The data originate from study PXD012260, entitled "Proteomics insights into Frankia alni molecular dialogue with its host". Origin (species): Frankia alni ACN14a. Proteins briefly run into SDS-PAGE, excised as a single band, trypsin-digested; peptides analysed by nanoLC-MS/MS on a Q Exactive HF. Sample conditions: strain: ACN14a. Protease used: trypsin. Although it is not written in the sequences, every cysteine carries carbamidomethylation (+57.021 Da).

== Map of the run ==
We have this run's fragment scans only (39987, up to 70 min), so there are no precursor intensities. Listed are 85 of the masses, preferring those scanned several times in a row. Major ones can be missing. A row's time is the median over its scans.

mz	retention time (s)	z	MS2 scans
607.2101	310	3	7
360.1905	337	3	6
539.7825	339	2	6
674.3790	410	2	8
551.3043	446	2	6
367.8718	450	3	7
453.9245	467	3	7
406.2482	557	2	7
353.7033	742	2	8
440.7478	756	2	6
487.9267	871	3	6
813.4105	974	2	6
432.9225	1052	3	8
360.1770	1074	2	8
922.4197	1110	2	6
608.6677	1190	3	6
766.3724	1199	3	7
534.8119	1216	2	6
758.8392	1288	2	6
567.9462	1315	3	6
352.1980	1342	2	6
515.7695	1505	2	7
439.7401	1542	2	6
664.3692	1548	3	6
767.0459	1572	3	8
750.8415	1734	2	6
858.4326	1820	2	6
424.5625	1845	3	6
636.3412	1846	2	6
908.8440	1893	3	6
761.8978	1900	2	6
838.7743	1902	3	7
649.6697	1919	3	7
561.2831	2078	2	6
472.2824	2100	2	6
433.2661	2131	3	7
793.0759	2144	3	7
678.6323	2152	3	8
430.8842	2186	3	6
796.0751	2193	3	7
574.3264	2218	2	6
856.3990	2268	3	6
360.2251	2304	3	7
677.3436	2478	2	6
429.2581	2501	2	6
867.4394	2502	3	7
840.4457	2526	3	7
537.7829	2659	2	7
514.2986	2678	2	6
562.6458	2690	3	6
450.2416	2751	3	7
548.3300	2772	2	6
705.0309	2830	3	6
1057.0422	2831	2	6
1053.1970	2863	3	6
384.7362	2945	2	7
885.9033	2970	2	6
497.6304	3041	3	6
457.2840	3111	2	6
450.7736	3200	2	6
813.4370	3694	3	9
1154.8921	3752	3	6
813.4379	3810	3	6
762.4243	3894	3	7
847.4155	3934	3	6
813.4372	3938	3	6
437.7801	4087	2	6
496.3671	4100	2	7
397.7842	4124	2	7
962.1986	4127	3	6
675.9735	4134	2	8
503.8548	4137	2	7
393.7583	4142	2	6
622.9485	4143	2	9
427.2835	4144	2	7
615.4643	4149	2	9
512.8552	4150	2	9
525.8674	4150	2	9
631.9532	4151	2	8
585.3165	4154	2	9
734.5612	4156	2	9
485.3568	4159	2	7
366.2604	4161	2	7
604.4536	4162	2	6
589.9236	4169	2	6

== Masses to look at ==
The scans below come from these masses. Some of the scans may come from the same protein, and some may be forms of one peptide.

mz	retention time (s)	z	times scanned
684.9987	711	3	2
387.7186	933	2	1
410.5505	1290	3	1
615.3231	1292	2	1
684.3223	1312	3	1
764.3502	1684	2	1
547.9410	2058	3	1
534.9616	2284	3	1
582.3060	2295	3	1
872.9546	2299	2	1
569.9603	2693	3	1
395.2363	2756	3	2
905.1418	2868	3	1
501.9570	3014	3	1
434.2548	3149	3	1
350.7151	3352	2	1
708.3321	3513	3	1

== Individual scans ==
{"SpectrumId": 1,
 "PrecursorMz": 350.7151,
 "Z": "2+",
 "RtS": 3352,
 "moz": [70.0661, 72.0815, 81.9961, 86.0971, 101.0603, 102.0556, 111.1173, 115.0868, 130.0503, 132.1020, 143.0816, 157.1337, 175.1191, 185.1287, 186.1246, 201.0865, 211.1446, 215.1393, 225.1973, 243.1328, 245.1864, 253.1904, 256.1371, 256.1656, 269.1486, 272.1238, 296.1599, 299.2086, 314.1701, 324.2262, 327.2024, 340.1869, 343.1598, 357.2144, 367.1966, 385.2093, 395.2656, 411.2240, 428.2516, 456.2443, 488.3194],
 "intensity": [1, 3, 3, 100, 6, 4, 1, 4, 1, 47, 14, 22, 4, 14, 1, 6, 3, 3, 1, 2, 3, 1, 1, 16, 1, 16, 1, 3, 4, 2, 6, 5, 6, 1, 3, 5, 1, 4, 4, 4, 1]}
Hits:
- ALAAELL (0.80)
- ALAAEII (0.15)
Protein: Luciferase-like domain-containing protein (FRAAL3709, Q0RJG0)
Assignments under the best match: 86.0971: imm L/I, 132.1020: y1, 157.1337: a2, 256.1656: b3, 272.1238: internal AAE, 185.1287: b2, 143.0816: internal AA, 327.2024: b4, 201.0865: internal AE, 385.2093: internal LAAE, 115.0868: internal AA-CO, 314.1701: internal AEL, 456.2443: b5, 102.0556: imm E, 428.2516: a5, 245.1864: y2, 215.1393: internal EL-CO, 299.2086: a4, 243.1328: internal EL, 296.1599: internal AEL-H2O

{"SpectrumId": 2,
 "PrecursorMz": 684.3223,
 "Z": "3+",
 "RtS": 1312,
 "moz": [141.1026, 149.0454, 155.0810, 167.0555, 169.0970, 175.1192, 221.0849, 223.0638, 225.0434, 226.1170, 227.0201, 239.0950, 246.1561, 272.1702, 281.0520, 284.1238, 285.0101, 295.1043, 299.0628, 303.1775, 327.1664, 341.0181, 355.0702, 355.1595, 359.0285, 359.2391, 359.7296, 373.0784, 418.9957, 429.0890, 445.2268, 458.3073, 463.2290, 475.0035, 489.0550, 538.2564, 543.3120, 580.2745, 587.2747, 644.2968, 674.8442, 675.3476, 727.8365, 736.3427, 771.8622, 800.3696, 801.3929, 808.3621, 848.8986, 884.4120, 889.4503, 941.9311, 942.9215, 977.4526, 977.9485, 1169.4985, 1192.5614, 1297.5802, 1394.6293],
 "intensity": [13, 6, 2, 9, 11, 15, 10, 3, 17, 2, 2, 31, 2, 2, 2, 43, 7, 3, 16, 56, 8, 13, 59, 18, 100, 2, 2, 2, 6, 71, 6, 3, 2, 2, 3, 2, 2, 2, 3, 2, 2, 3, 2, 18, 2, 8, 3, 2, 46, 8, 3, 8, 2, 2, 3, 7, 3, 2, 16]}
Hits: unassigned

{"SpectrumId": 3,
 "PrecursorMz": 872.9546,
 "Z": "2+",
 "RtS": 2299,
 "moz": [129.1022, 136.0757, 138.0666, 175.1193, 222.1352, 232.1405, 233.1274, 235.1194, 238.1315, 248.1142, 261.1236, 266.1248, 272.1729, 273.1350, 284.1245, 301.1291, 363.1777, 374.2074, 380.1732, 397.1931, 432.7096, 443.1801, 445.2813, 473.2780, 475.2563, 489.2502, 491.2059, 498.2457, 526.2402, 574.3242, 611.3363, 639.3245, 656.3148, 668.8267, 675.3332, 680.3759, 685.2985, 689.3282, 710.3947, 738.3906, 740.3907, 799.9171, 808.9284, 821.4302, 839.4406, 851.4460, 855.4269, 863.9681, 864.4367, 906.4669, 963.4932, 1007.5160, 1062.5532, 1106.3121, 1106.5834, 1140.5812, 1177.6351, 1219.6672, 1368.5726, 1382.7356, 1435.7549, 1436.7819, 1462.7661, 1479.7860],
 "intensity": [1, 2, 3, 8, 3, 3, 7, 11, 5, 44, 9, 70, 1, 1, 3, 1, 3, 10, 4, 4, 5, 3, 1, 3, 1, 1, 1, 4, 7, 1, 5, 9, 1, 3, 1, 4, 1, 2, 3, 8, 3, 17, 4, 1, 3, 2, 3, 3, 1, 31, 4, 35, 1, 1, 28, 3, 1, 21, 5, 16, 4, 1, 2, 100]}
Hits:
- GAHPYLVTPEYTVAAR (0.99)
Protein: Luciferase-like domain-containing protein (FRAAL3709, Q0RJG0)
Assignments: 1479.7860: y13, 266.1248: b3, 248.1142: b3-H2O, 1007.5160: y9, 906.4669: y8, 1106.5834: y10, 1219.6672: y11, 799.9171: y14-H2O++, 1382.7356: y12, 235.1194: internal HP, 374.2074: internal PYL, 261.1236: internal PY, 639.3245: b6, 175.1193: y1, 738.3906: b7, 526.2402: b5, 233.1274: internal PY-CO, 238.1315: a3, 680.3759: y6, 808.9284: y14++, 498.2457: a5, 473.2780: internal PYLV, 740.3907: y13++, 363.1777: b4, 710.3947: a7, 839.4406: b8, 136.0757: imm Y, 1462.7661: y13-NH3, 821.4302: b8-H2O, 574.3242: internal PYLVT, 864.4367: parent-NH3++

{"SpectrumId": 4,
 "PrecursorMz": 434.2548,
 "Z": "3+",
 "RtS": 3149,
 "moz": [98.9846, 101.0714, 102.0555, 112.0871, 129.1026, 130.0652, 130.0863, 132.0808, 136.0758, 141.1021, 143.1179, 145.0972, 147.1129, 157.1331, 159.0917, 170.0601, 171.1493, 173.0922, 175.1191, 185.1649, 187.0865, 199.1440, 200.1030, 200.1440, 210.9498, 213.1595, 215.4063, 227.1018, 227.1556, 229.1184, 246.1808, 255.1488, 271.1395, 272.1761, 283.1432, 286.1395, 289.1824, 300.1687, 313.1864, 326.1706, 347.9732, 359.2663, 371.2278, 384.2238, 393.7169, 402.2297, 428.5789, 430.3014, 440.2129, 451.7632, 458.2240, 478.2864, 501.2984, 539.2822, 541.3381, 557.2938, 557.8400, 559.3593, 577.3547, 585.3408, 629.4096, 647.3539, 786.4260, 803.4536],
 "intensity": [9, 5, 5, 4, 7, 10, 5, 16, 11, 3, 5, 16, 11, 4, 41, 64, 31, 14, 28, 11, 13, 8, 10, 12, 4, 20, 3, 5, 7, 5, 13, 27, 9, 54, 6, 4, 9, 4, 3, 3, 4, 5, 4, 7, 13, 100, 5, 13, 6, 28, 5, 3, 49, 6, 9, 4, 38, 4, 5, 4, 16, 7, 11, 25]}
Hits:
- WIVVPEVFRR (0.99)
Protein: Cyclohex-1-ene-1-carboxylate:CoA ligase (FRAAL3521, Q0RJZ6)
Assignments: 402.2297: y6++, 272.1761: a2, 501.2984: y8++, 159.0917: imm W, 557.8400: y9++, 171.1493: internal VV-CO, 175.1191: y1, 451.7632: y7++, 803.4536: y6, 213.1595: internal IV, 393.7169: y6-NH3++, 786.4260: y6-NH3, 185.1649: internal IV-CO, 289.1824: y4++, 199.1440: internal VV, 428.5789: parent-NH3+++, 102.0555: imm E, 227.1018: internal PE, 229.1184: internal EV, 577.3547: y4, 300.1687: b2, 112.0871: imm R-NH3, 326.1706: internal VPE, 478.2864: y3
Another precursor seems to contribute: TAVVEGLAQAIVK (3+, m/z 433.59): 147.1129: y1, 173.0922: b2, 246.1808: y2, 359.2663: y3, 371.2278: b4, 430.3014: y4, 557.2938: b6

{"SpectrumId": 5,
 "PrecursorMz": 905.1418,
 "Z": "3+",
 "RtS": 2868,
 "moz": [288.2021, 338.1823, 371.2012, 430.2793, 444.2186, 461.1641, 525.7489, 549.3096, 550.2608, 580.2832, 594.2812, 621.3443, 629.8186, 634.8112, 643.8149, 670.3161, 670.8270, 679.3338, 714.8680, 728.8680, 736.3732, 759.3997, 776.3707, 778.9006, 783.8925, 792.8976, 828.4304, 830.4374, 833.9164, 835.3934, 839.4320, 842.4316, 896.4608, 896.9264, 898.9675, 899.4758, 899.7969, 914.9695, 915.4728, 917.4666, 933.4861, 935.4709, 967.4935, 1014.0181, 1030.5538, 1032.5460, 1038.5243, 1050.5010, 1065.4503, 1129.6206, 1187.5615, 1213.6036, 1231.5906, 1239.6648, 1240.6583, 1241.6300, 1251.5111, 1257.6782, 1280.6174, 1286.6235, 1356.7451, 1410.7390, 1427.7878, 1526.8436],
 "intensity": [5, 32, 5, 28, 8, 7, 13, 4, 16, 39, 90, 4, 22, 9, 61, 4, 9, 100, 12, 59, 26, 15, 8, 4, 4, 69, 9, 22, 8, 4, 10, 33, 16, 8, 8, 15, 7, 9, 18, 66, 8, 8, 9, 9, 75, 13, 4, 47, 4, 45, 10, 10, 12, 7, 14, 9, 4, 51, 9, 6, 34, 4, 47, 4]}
Hits:
- VRDHLDAGADHVAVQVISADVDLAAR (0.99)
Protein: Luciferase-like domain-containing protein (FRAAL3709, Q0RJG0)
Assignments: 679.3338: b13++, 594.2812: b11++, 1030.5538: y10, 792.8976: b15++, 917.4666: y9, 643.8149: b12++, 728.8680: b14++, 1257.6782: y12, 1427.7878: y14, 1050.5010: b10, 1129.6206: y11, 1356.7451: y13, 842.4316: b16++, 430.2793: y4, 736.3732: b6, 830.4374: y8, 759.3997: y7, 899.4758: b17++ 13C, 1240.6583: y12-NH3, 525.7489: b10++, 1187.5615: b11, 634.8112: b12-H2O++, 670.8270: b13-NH3++, 898.9675: b17++, 933.4861: b18-H2O++, 935.4709: b9, 833.9164: b16-NH3++, 1239.6648: y12-H2O, 1286.6235: b12, 371.2012: b3, 783.8925: b15-H2O++, 1526.8436: y15, 1038.5243: y21-NH3++, 621.3443: b5

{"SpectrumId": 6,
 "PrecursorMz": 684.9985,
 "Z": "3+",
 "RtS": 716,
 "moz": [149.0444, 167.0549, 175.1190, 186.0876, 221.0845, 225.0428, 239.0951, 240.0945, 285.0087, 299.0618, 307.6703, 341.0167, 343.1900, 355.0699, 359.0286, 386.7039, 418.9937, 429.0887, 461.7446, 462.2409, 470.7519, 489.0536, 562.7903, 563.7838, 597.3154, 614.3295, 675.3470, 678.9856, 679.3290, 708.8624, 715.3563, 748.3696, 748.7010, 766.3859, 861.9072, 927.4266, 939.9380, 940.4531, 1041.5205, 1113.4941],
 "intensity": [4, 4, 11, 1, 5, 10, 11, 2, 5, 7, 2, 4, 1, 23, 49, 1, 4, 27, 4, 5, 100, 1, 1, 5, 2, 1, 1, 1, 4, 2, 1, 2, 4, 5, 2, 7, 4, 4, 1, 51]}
Hits: unidentified

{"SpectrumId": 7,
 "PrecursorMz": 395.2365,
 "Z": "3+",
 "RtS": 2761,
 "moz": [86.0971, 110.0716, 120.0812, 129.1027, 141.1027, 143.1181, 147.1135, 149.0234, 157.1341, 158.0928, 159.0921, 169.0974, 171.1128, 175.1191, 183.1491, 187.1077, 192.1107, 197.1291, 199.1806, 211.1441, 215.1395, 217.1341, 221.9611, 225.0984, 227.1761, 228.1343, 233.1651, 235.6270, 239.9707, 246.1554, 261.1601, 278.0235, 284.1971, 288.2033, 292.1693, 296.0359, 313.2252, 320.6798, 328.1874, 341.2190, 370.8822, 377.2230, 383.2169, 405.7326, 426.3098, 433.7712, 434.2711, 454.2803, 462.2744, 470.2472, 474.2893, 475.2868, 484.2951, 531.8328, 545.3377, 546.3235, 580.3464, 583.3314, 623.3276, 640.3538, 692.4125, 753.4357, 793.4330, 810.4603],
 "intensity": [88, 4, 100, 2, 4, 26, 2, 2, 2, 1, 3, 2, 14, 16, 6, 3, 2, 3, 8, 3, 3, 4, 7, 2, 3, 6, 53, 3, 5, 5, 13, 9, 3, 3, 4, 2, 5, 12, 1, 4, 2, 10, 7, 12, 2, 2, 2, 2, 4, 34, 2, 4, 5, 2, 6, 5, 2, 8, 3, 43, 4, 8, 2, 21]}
Hits:
- FLLGLGISHAR (0.99)
Protein: Luciferase-like domain-containing protein (FRAAL3709, Q0RJG0)
Assignments: 120.0812: imm F, 86.0971: imm L/I, 233.1651: a2, 640.3538: y6, 470.2472: y4, 143.1181: internal LG-CO, 810.4603: y8, 175.1191: y1, 171.1128: internal LG, 261.1601: b2, 320.6798: y6++, 405.7326: y8++, 377.2230: y7++, 753.4357: y7, 583.3314: y5, 199.1806: internal LL-CO, 383.2169: y3, 228.1343: internal GLG, 246.1554: y2, 341.2190: internal LGLG, 462.2744: y9++, 292.1693: y5++, 110.0716: imm H, 235.6270: y4++, 284.1971: internal LLG, 623.3276: y6-NH3, 227.1761: internal LL, 225.0984: internal SH, 793.4330: y8-NH3, 192.1107: y3++, 158.0928: y1-NH3

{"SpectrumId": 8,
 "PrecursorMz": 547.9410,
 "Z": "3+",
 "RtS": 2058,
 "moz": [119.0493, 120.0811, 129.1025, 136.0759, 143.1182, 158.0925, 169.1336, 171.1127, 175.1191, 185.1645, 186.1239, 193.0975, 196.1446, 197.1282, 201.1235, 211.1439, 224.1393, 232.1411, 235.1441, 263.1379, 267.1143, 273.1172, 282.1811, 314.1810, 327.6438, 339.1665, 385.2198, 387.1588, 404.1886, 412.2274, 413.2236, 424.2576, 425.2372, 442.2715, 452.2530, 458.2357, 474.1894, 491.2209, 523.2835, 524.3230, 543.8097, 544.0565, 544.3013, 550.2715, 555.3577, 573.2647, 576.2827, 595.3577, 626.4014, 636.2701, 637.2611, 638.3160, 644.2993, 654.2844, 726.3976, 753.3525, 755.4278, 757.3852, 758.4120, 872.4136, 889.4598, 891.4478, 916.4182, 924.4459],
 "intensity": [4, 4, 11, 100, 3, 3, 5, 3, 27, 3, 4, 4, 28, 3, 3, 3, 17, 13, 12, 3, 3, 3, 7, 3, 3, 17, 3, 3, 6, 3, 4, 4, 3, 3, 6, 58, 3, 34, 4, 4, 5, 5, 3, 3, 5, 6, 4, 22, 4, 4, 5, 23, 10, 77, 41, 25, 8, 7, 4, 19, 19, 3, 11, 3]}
Hits:
- AGGKPLAMYVYSNDR (0.99)
Protein: Aldehyde dehydrogenase (FRAAL4757, Q0RGI9)
Assignments: 136.0759: imm Y, 654.2844: y5, 726.3976: b8, 491.2209: y4, 175.1191: y1, 753.3525: y6, 595.3577: b7, 889.4598: b9, 235.1441: internal YV-CO, 916.4182: y7, 282.1811: internal PLA, 404.1886: y3, 637.2611: y5-NH3, 636.2701: y5-H2O, 524.3230: b6, 576.2827: internal PLAMY, 413.2236: internal PLAM, 186.1239: internal GK, 314.1810: b4, 211.1439: internal PL, 158.0925: a3, 263.1379: internal YV, 273.1172: y2-NH3, 474.1894: y4-NH3, 387.1588: y3-NH3, 327.6438: y5++

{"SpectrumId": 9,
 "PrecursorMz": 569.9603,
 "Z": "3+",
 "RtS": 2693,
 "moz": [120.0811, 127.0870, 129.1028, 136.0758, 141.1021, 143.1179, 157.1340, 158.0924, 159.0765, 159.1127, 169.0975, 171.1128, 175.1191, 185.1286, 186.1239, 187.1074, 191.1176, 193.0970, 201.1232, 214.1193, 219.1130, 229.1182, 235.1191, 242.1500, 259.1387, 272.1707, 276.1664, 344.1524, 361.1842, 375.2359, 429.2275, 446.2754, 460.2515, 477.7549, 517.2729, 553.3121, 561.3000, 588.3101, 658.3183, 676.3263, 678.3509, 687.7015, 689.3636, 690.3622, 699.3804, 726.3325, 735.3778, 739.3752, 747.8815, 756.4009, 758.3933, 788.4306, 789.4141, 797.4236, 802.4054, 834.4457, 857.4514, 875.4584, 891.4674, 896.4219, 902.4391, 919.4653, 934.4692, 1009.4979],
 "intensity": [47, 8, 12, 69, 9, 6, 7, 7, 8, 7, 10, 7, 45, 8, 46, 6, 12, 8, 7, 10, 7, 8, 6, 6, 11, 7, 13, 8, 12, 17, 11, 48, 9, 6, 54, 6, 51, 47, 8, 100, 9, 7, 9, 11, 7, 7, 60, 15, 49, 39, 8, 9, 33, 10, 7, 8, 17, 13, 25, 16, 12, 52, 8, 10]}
Hits:
- NVDRLTGYLDDAVTR (0.99)
Protein: Aldehyde dehydrogenase (FRAAL4757, Q0RGI9)
Assignments: 676.3263: y6, 136.0758: imm Y, 919.4653: b8, 561.3000: y5, 747.8815: y13++, 446.2754: y4, 186.1239: a2, 175.1191: y1, 756.4009: b7, 789.4141: y7, 891.4674: a8, 375.2359: y3, 739.3752: b7-NH3, 276.1664: y2, 902.4391: b8-NH3, 690.3622: y12++, 259.1387: y2-NH3, 1009.4979: y9, 797.4236: y14++, 214.1193: b2, 159.0765: internal TG, 934.4692: y8-H2O, 658.3183: y6-H2O, 229.1182: internal LD, 171.1128: internal AV, 201.1232: internal VT, 158.0924: y1-NH3, 699.3804: b6, 143.1179: internal AV-CO

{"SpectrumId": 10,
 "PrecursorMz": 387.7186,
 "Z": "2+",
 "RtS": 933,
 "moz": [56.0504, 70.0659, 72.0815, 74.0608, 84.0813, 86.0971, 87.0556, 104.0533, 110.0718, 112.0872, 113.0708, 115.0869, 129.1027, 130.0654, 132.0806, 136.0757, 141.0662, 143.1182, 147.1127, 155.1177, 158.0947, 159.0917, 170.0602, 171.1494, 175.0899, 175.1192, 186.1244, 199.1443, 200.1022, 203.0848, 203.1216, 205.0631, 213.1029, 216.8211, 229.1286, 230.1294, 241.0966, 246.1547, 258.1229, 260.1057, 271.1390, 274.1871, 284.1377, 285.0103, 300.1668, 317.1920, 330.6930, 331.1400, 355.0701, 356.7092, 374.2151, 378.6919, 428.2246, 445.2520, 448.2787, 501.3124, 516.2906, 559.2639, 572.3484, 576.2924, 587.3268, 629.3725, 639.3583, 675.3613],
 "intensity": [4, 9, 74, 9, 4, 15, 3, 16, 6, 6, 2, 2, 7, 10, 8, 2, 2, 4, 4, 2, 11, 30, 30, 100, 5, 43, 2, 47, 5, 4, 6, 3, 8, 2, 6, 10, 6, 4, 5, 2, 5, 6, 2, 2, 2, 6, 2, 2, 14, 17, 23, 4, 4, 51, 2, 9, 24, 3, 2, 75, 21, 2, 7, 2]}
Hits:
- VVMAGAAR (0.99)
Protein: Aldehyde dehydrogenase (FRAAL4757, Q0RGI9)
Assignments: 171.1494: a2, 576.2924: y6, 72.0815: imm V, 445.2520: y5, 199.1443: b2, 175.1192: y1, 374.2151: y4, 104.0533: imm M, 158.0947: y1-NH3, 317.1920: y3, 112.0872: imm R-NH3, 229.1286: y2-NH3, 175.0899: internal MA-CO, 271.1390: internal AGAA, 200.1022: internal AGA, 203.0848: internal MA, 246.1547: y2, 428.2246: y5-NH3, 559.2639: y6-NH3, 300.1668: y3-NH3, 675.3613: y7, 260.1057: internal MAG

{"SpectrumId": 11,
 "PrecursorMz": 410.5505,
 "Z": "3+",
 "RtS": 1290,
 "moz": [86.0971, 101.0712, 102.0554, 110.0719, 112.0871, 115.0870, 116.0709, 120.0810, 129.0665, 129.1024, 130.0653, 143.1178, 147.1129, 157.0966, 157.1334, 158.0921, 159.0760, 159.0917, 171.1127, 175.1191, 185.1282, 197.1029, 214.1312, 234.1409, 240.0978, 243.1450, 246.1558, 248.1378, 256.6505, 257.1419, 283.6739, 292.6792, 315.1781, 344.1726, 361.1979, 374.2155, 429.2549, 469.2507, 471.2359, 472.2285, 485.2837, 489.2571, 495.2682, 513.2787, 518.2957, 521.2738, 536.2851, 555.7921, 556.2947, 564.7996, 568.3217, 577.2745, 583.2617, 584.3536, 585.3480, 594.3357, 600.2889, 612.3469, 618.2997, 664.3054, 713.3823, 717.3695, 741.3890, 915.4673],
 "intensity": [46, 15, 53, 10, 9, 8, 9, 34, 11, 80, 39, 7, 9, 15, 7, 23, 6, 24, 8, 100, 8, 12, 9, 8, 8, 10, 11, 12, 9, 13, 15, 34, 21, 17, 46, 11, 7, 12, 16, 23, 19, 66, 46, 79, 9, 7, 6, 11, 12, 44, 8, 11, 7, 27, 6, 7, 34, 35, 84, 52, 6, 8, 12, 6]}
Hits:
- TGRPTVEQWR (0.99)
Protein: Luciferase-like domain-containing protein (FRAAL3709, Q0RJG0)
Assignments: 175.1191: y1, 618.2997: y4, 513.2787: b5, 489.2571: y3, 102.0554: imm E, 495.2682: b5-H2O, 361.1979: y2, 564.7996: y9++, 612.3469: b6, 600.2889: y4-H2O, 584.3536: a6, 159.0917: imm W, 472.2285: y3-NH3, 158.0921: b3++, 315.1781: b3, 485.2837: a5, 344.1726: y2-NH3, 101.0712: imm Q, 257.1419: b5++, 248.1378: b5-H2O++, 556.2947: y9-H2O++ 13C, 741.3890: b7, 555.7921: y9-H2O++, 214.1312: internal GR, 112.0871: imm R-NH3, 717.3695: y5, 594.3357: b6-H2O, 159.0760: b2, 536.2851: y8++, 915.4673: y7

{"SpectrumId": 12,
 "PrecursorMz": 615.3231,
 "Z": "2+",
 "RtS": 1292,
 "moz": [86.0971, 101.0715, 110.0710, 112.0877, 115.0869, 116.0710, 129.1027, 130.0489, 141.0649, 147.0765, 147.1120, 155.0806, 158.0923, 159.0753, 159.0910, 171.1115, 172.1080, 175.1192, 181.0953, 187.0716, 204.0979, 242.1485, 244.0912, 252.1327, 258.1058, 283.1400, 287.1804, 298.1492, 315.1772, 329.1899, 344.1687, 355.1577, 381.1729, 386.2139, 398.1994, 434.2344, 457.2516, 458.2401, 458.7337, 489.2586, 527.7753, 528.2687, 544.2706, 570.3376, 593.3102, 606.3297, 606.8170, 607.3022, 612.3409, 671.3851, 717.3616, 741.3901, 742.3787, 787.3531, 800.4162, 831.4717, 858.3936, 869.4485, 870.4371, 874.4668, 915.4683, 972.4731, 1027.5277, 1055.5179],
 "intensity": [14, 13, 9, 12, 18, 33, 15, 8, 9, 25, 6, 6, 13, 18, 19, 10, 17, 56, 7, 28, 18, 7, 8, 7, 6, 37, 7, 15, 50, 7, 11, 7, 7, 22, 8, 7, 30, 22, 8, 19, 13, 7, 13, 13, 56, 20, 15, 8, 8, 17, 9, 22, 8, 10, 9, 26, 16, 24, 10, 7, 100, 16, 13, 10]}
The same neutral mass as scan 11, at another charge and at about the same time. Shared peaks include that scan's b2, b3, b6, b7, y1, y3, y5 and y7.
Hits:
- TGRPTVEQWR (0.99)
Protein: Luciferase-like domain-containing protein (FRAAL3709, Q0RJG0)
Assignments: 915.4683: y7, 175.1192: y1, 315.1772: b3, 869.4485: b8, 741.3901: b7, 458.2401: y7++, 489.2586: y3, 159.0910: imm W, 159.0753: b2, 606.8170: parent-NH3++, 298.1492: b3-NH3, 158.0923: y1-NH3, 101.0715: imm Q, 527.7753: y8-NH3++, 1027.5277: a9, 112.0877: imm R-NH3, 344.1687: y2-NH3, 1055.5179: b9, 141.0649: b2-H2O, 800.4162: y6-H2O, 717.3616: y5, 612.3409: b6, 287.1804: a3, 528.2687: b9++

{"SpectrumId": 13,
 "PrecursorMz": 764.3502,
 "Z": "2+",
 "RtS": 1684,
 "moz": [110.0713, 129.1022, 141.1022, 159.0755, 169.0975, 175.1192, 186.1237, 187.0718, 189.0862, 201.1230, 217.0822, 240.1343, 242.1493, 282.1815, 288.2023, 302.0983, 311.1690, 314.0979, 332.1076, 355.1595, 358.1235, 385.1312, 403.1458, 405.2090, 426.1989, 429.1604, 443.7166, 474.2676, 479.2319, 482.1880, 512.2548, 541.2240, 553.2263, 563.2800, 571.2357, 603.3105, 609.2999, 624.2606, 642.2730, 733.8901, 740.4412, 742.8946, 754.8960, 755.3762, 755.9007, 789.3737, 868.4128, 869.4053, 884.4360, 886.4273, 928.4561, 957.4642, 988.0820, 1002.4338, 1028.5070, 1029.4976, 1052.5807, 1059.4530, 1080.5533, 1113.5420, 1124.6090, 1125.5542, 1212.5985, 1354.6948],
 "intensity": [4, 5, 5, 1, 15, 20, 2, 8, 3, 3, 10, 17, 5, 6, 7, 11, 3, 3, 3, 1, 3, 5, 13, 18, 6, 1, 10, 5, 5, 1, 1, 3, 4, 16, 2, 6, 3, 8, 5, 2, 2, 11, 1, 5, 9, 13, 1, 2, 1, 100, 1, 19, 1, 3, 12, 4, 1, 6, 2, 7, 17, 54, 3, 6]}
Hits:
- ADDTPAAPGEEGELR (0.99)
Protein: Cyclohex-1-ene-1-carboxylate:CoA ligase (FRAAL3521, Q0RJZ6)
Assignments: 886.4273: y8, 1125.5542: y11, 175.1192: y1, 957.4642: y9, 240.1343: internal PAA, 563.2800: y11++, 169.0975: internal PA, 789.3737: y7, 403.1458: b4, 1028.5070: y10, 302.0983: b3, 443.7166: y8++, 217.0822: internal DT, 624.2606: b7-H2O, 187.0718: b2, 288.2023: y2, 603.3105: y5, 385.1312: b4-H2O, 479.2319: y9++, 474.2676: y4, 642.2730: b7, 141.1022: internal PA-CO, 553.2263: b6-H2O, 332.1076: internal DDT, 189.0862: internal DT-CO, 314.0979: internal DDT-H2O, 869.4053: y8-NH3, 571.2357: b6, 482.1880: b5-H2O, 355.1595: internal APGE, 159.0755: a2, 429.1604: internal DDTP, 868.4128: y8-H2O

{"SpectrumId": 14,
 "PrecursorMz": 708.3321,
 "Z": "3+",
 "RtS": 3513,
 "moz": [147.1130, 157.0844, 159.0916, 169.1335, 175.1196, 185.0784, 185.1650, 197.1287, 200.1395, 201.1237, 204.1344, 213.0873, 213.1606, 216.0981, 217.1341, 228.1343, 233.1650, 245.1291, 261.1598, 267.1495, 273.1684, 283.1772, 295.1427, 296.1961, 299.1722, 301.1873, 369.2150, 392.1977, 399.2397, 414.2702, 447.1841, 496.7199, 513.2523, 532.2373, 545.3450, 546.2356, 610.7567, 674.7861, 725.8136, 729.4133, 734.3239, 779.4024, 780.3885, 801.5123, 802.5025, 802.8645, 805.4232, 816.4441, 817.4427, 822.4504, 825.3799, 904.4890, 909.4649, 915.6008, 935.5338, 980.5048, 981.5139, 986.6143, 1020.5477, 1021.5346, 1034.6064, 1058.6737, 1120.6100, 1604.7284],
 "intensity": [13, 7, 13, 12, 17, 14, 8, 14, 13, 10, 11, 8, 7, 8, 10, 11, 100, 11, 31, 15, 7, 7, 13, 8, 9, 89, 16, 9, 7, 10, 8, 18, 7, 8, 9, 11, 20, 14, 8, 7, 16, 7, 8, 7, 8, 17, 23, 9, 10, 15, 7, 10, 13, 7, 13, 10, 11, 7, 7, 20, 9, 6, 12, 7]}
Hits: not identified

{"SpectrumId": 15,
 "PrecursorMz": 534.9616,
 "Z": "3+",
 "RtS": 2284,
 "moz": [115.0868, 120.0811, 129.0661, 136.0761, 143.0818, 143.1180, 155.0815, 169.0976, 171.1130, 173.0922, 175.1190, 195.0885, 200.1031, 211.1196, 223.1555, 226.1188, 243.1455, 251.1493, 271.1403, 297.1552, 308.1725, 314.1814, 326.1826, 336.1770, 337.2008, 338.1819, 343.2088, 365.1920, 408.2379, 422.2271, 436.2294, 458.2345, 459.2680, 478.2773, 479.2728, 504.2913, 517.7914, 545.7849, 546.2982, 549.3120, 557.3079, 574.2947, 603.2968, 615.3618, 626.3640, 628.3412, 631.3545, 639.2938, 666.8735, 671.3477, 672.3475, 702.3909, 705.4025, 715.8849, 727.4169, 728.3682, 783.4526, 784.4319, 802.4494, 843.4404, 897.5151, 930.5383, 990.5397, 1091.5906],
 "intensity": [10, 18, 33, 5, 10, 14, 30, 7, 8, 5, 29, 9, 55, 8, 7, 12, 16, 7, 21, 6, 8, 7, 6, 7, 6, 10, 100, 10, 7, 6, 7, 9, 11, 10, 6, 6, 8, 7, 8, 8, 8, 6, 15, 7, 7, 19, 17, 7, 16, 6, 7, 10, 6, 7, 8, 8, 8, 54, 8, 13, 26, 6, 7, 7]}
Hits:
- AGAAAGLGHLGVAVDPAR (0.99)
Protein: Acetate kinase (ackA, Q0RDU3)
Assignments: 343.2088: y3, 200.1031: b3, 784.4319: y8, 129.0661: b2, 175.1190: y1, 897.5151: y9, 271.1403: b4, 628.3412: y6, 631.3545: y13++, 243.1455: a4, 666.8735: y14++, 143.1180: internal GL-CO, 115.0868: internal AA-CO, 365.1920: internal GLGH, 143.0818: internal AA, 702.3909: y15++, 458.2345: y4, 195.0885: internal GH, 546.2982: y11++, 308.1725: internal LGH, 517.7914: y10++, 727.4169: y7, 171.1130: internal GL, 557.3079: y5, 169.0976: internal PA, 223.1555: internal HL-CO, 251.1493: internal HL, 1091.5906: y11, 326.1826: y3-NH3

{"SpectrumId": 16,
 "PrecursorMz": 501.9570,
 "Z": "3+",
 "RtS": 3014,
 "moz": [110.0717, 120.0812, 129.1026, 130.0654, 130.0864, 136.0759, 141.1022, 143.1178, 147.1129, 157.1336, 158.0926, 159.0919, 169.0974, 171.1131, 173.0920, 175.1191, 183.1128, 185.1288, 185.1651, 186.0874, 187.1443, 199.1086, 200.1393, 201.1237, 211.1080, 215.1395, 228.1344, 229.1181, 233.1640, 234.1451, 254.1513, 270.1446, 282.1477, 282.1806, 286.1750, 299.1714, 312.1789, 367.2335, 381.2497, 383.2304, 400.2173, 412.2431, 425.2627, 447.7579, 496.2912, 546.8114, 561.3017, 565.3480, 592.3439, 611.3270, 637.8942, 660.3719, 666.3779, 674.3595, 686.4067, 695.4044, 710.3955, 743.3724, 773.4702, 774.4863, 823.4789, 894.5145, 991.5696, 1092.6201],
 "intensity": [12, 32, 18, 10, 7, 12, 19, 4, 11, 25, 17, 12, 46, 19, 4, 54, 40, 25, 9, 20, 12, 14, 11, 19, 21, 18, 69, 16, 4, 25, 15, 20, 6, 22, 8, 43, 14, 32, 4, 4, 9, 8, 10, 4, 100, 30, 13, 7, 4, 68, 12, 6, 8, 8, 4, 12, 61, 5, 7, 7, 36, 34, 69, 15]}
Hits:
- LNAITPALVDALHR (0.90)
Protein: Enoyl-CoA hydratase putative phenylacetate catabolism protein (FRAAL3968, Q0RIQ7)
Assignments: 991.5696: y9, 228.1344: b2, 611.3270: y5, 710.3955: y6, 175.1191: y1, 169.0974: internal PA, 299.1714: b3, 823.4789: y7, 894.5145: y8, 546.8114: y10++, 157.1336: internal AI-CO, 185.1288: internal AI, 282.1806: internal PAL, 211.1080: b2-NH3, 186.0874: internal NA, 270.1446: internal TPA, 141.1022: internal PA-CO, 171.1131: internal TP-CO, 215.1395: internal IT, 158.0926: y1-NH3, 1092.6201: y10, 199.1086: internal TP, 312.1789: y2, 187.1443: internal IT-CO, 110.0717: imm H, 200.1393: a2, 425.2627: y3, 400.2173: internal NAIT, 412.2431: y7++, 286.1750: internal AIT, 282.1477: b3-NH3, 447.7579: y8++, 383.2304: internal AITP, 592.3439: b6-H2O, 381.2497: internal PALV

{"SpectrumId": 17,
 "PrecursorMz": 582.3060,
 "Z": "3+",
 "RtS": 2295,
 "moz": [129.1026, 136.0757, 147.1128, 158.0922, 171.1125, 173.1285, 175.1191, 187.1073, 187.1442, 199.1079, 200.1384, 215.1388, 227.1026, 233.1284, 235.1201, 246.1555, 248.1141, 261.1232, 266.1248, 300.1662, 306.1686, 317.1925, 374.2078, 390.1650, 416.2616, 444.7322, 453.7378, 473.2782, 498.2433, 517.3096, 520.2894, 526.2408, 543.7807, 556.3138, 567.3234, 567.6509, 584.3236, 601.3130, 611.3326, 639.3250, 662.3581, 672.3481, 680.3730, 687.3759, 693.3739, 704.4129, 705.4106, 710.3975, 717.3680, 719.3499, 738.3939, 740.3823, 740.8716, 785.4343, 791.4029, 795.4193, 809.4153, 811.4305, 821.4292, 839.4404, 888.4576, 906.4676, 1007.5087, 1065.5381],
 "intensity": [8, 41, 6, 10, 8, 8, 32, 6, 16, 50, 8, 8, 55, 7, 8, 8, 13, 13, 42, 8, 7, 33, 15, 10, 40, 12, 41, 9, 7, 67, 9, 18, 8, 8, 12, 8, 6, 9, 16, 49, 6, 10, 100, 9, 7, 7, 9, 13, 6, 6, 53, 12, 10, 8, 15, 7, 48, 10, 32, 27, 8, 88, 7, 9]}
Same neutral mass as scan 3, at another charge and at about the same time. Recurring here: that scan's b5, b6, b7, b8, y1, y6, y8 and y9.
Hits:
- GAHPYLVTPEYTVAAR (0.99)
Protein: Luciferase-like domain-containing protein (FRAAL3709, Q0RJG0)
Assignments: 680.3730: y6, 906.4676: y8, 517.3096: y5, 227.1026: internal PE, 738.3939: b7, 199.1079: internal TP, 639.3250: b6, 809.4153: y7, 266.1248: b3, 136.0757: imm Y, 453.7378: y8++, 416.2616: y4, 317.1925: y3, 175.1191: y1, 821.4292: b8-H2O, 839.4404: b8, 526.2408: b5, 611.3326: a6, 791.4029: y7-H2O, 374.2078: internal PYL, 248.1141: b3-H2O, 261.1232: internal PY, 710.3975: a7, 444.7322: y8-H2O++, 390.1650: internal PEY, 158.0922: y1-NH3, 1065.5381: b10, 473.2782: internal PYLV, 246.1555: y2, 300.1662: y3-NH3, 888.4576: y8-H2O, 235.1201: internal HP, 171.1125: internal VA, 1007.5087: y9, 233.1284: internal PY-CO, 498.2433: a5, 662.3581: y6-H2O

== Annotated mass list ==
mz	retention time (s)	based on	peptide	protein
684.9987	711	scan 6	unassigned	-
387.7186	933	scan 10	VVMAGAAR	Aldehyde dehydrogenase (Q0RGI9)
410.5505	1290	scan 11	TGRPTVEQWR	Luciferase-like domain-containing protein (Q0RJG0)
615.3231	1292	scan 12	TGRPTVEQWR	Luciferase-like domain-containing protein (Q0RJG0)
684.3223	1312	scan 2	unassigned	-
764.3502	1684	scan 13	ADDTPAAPGEEGELR	Cyclohex-1-ene-1-carboxylate:CoA ligase (Q0RJZ6)
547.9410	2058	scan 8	AGGKPLAMYVYSNDR	Aldehyde dehydrogenase (Q0RGI9)
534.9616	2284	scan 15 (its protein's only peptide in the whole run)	AGAAAGLGHLGVAVDPAR	ackA (rests on one peptide)
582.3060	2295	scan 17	GAHPYLVTPEYTVAAR	Luciferase-like domain-containing protein (Q0RJG0)
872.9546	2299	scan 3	GAHPYLVTPEYTVAAR	Luciferase-like domain-containing protein (Q0RJG0)
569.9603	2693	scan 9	NVDRLTGYLDDAVTR	Aldehyde dehydrogenase (Q0RGI9)
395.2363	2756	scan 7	FLLGLGISHAR	Luciferase-like domain-containing protein (Q0RJG0)
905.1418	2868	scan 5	VRDHLDAGADHVAVQVISADVDLAAR	Luciferase-like domain-containing protein (Q0RJG0)
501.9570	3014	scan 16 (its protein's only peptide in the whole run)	LNAITPALVDALHR	Enoyl-CoA hydratase putative phenylacetate catabolism protein (Q0RIQ7) (rests on one peptide)
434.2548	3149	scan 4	WIVVPEVFRR	Cyclohex-1-ene-1-carboxylate:CoA ligase (Q0RJZ6)
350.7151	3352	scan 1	ALAAELL (I or L uncertain)	Luciferase-like domain-containing protein (Q0RJG0)
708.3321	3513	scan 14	unassigned	-

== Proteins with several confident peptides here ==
- Scans 1, 3, 5, 7, 11, 12 and 17: 5 peptides of Luciferase-like domain-containing protein (FRAAL3709, Q0RJG0). These scans cover residues 83-93, 147-162 and 242-284 of its 284 residues.
- Scans 4 and 13: 2 peptides of Cyclohex-1-ene-1-carboxylate:CoA ligase (FRAAL3521, Q0RJZ6). These scans cover residues 113-122 and 375-389 of its 537 residues.
- Scans 8, 9 and 10: 3 peptides of Aldehyde dehydrogenase (FRAAL4757, Q0RGI9). These scans cover residues 222-229, 318-332 and 390-404 of its 474 residues.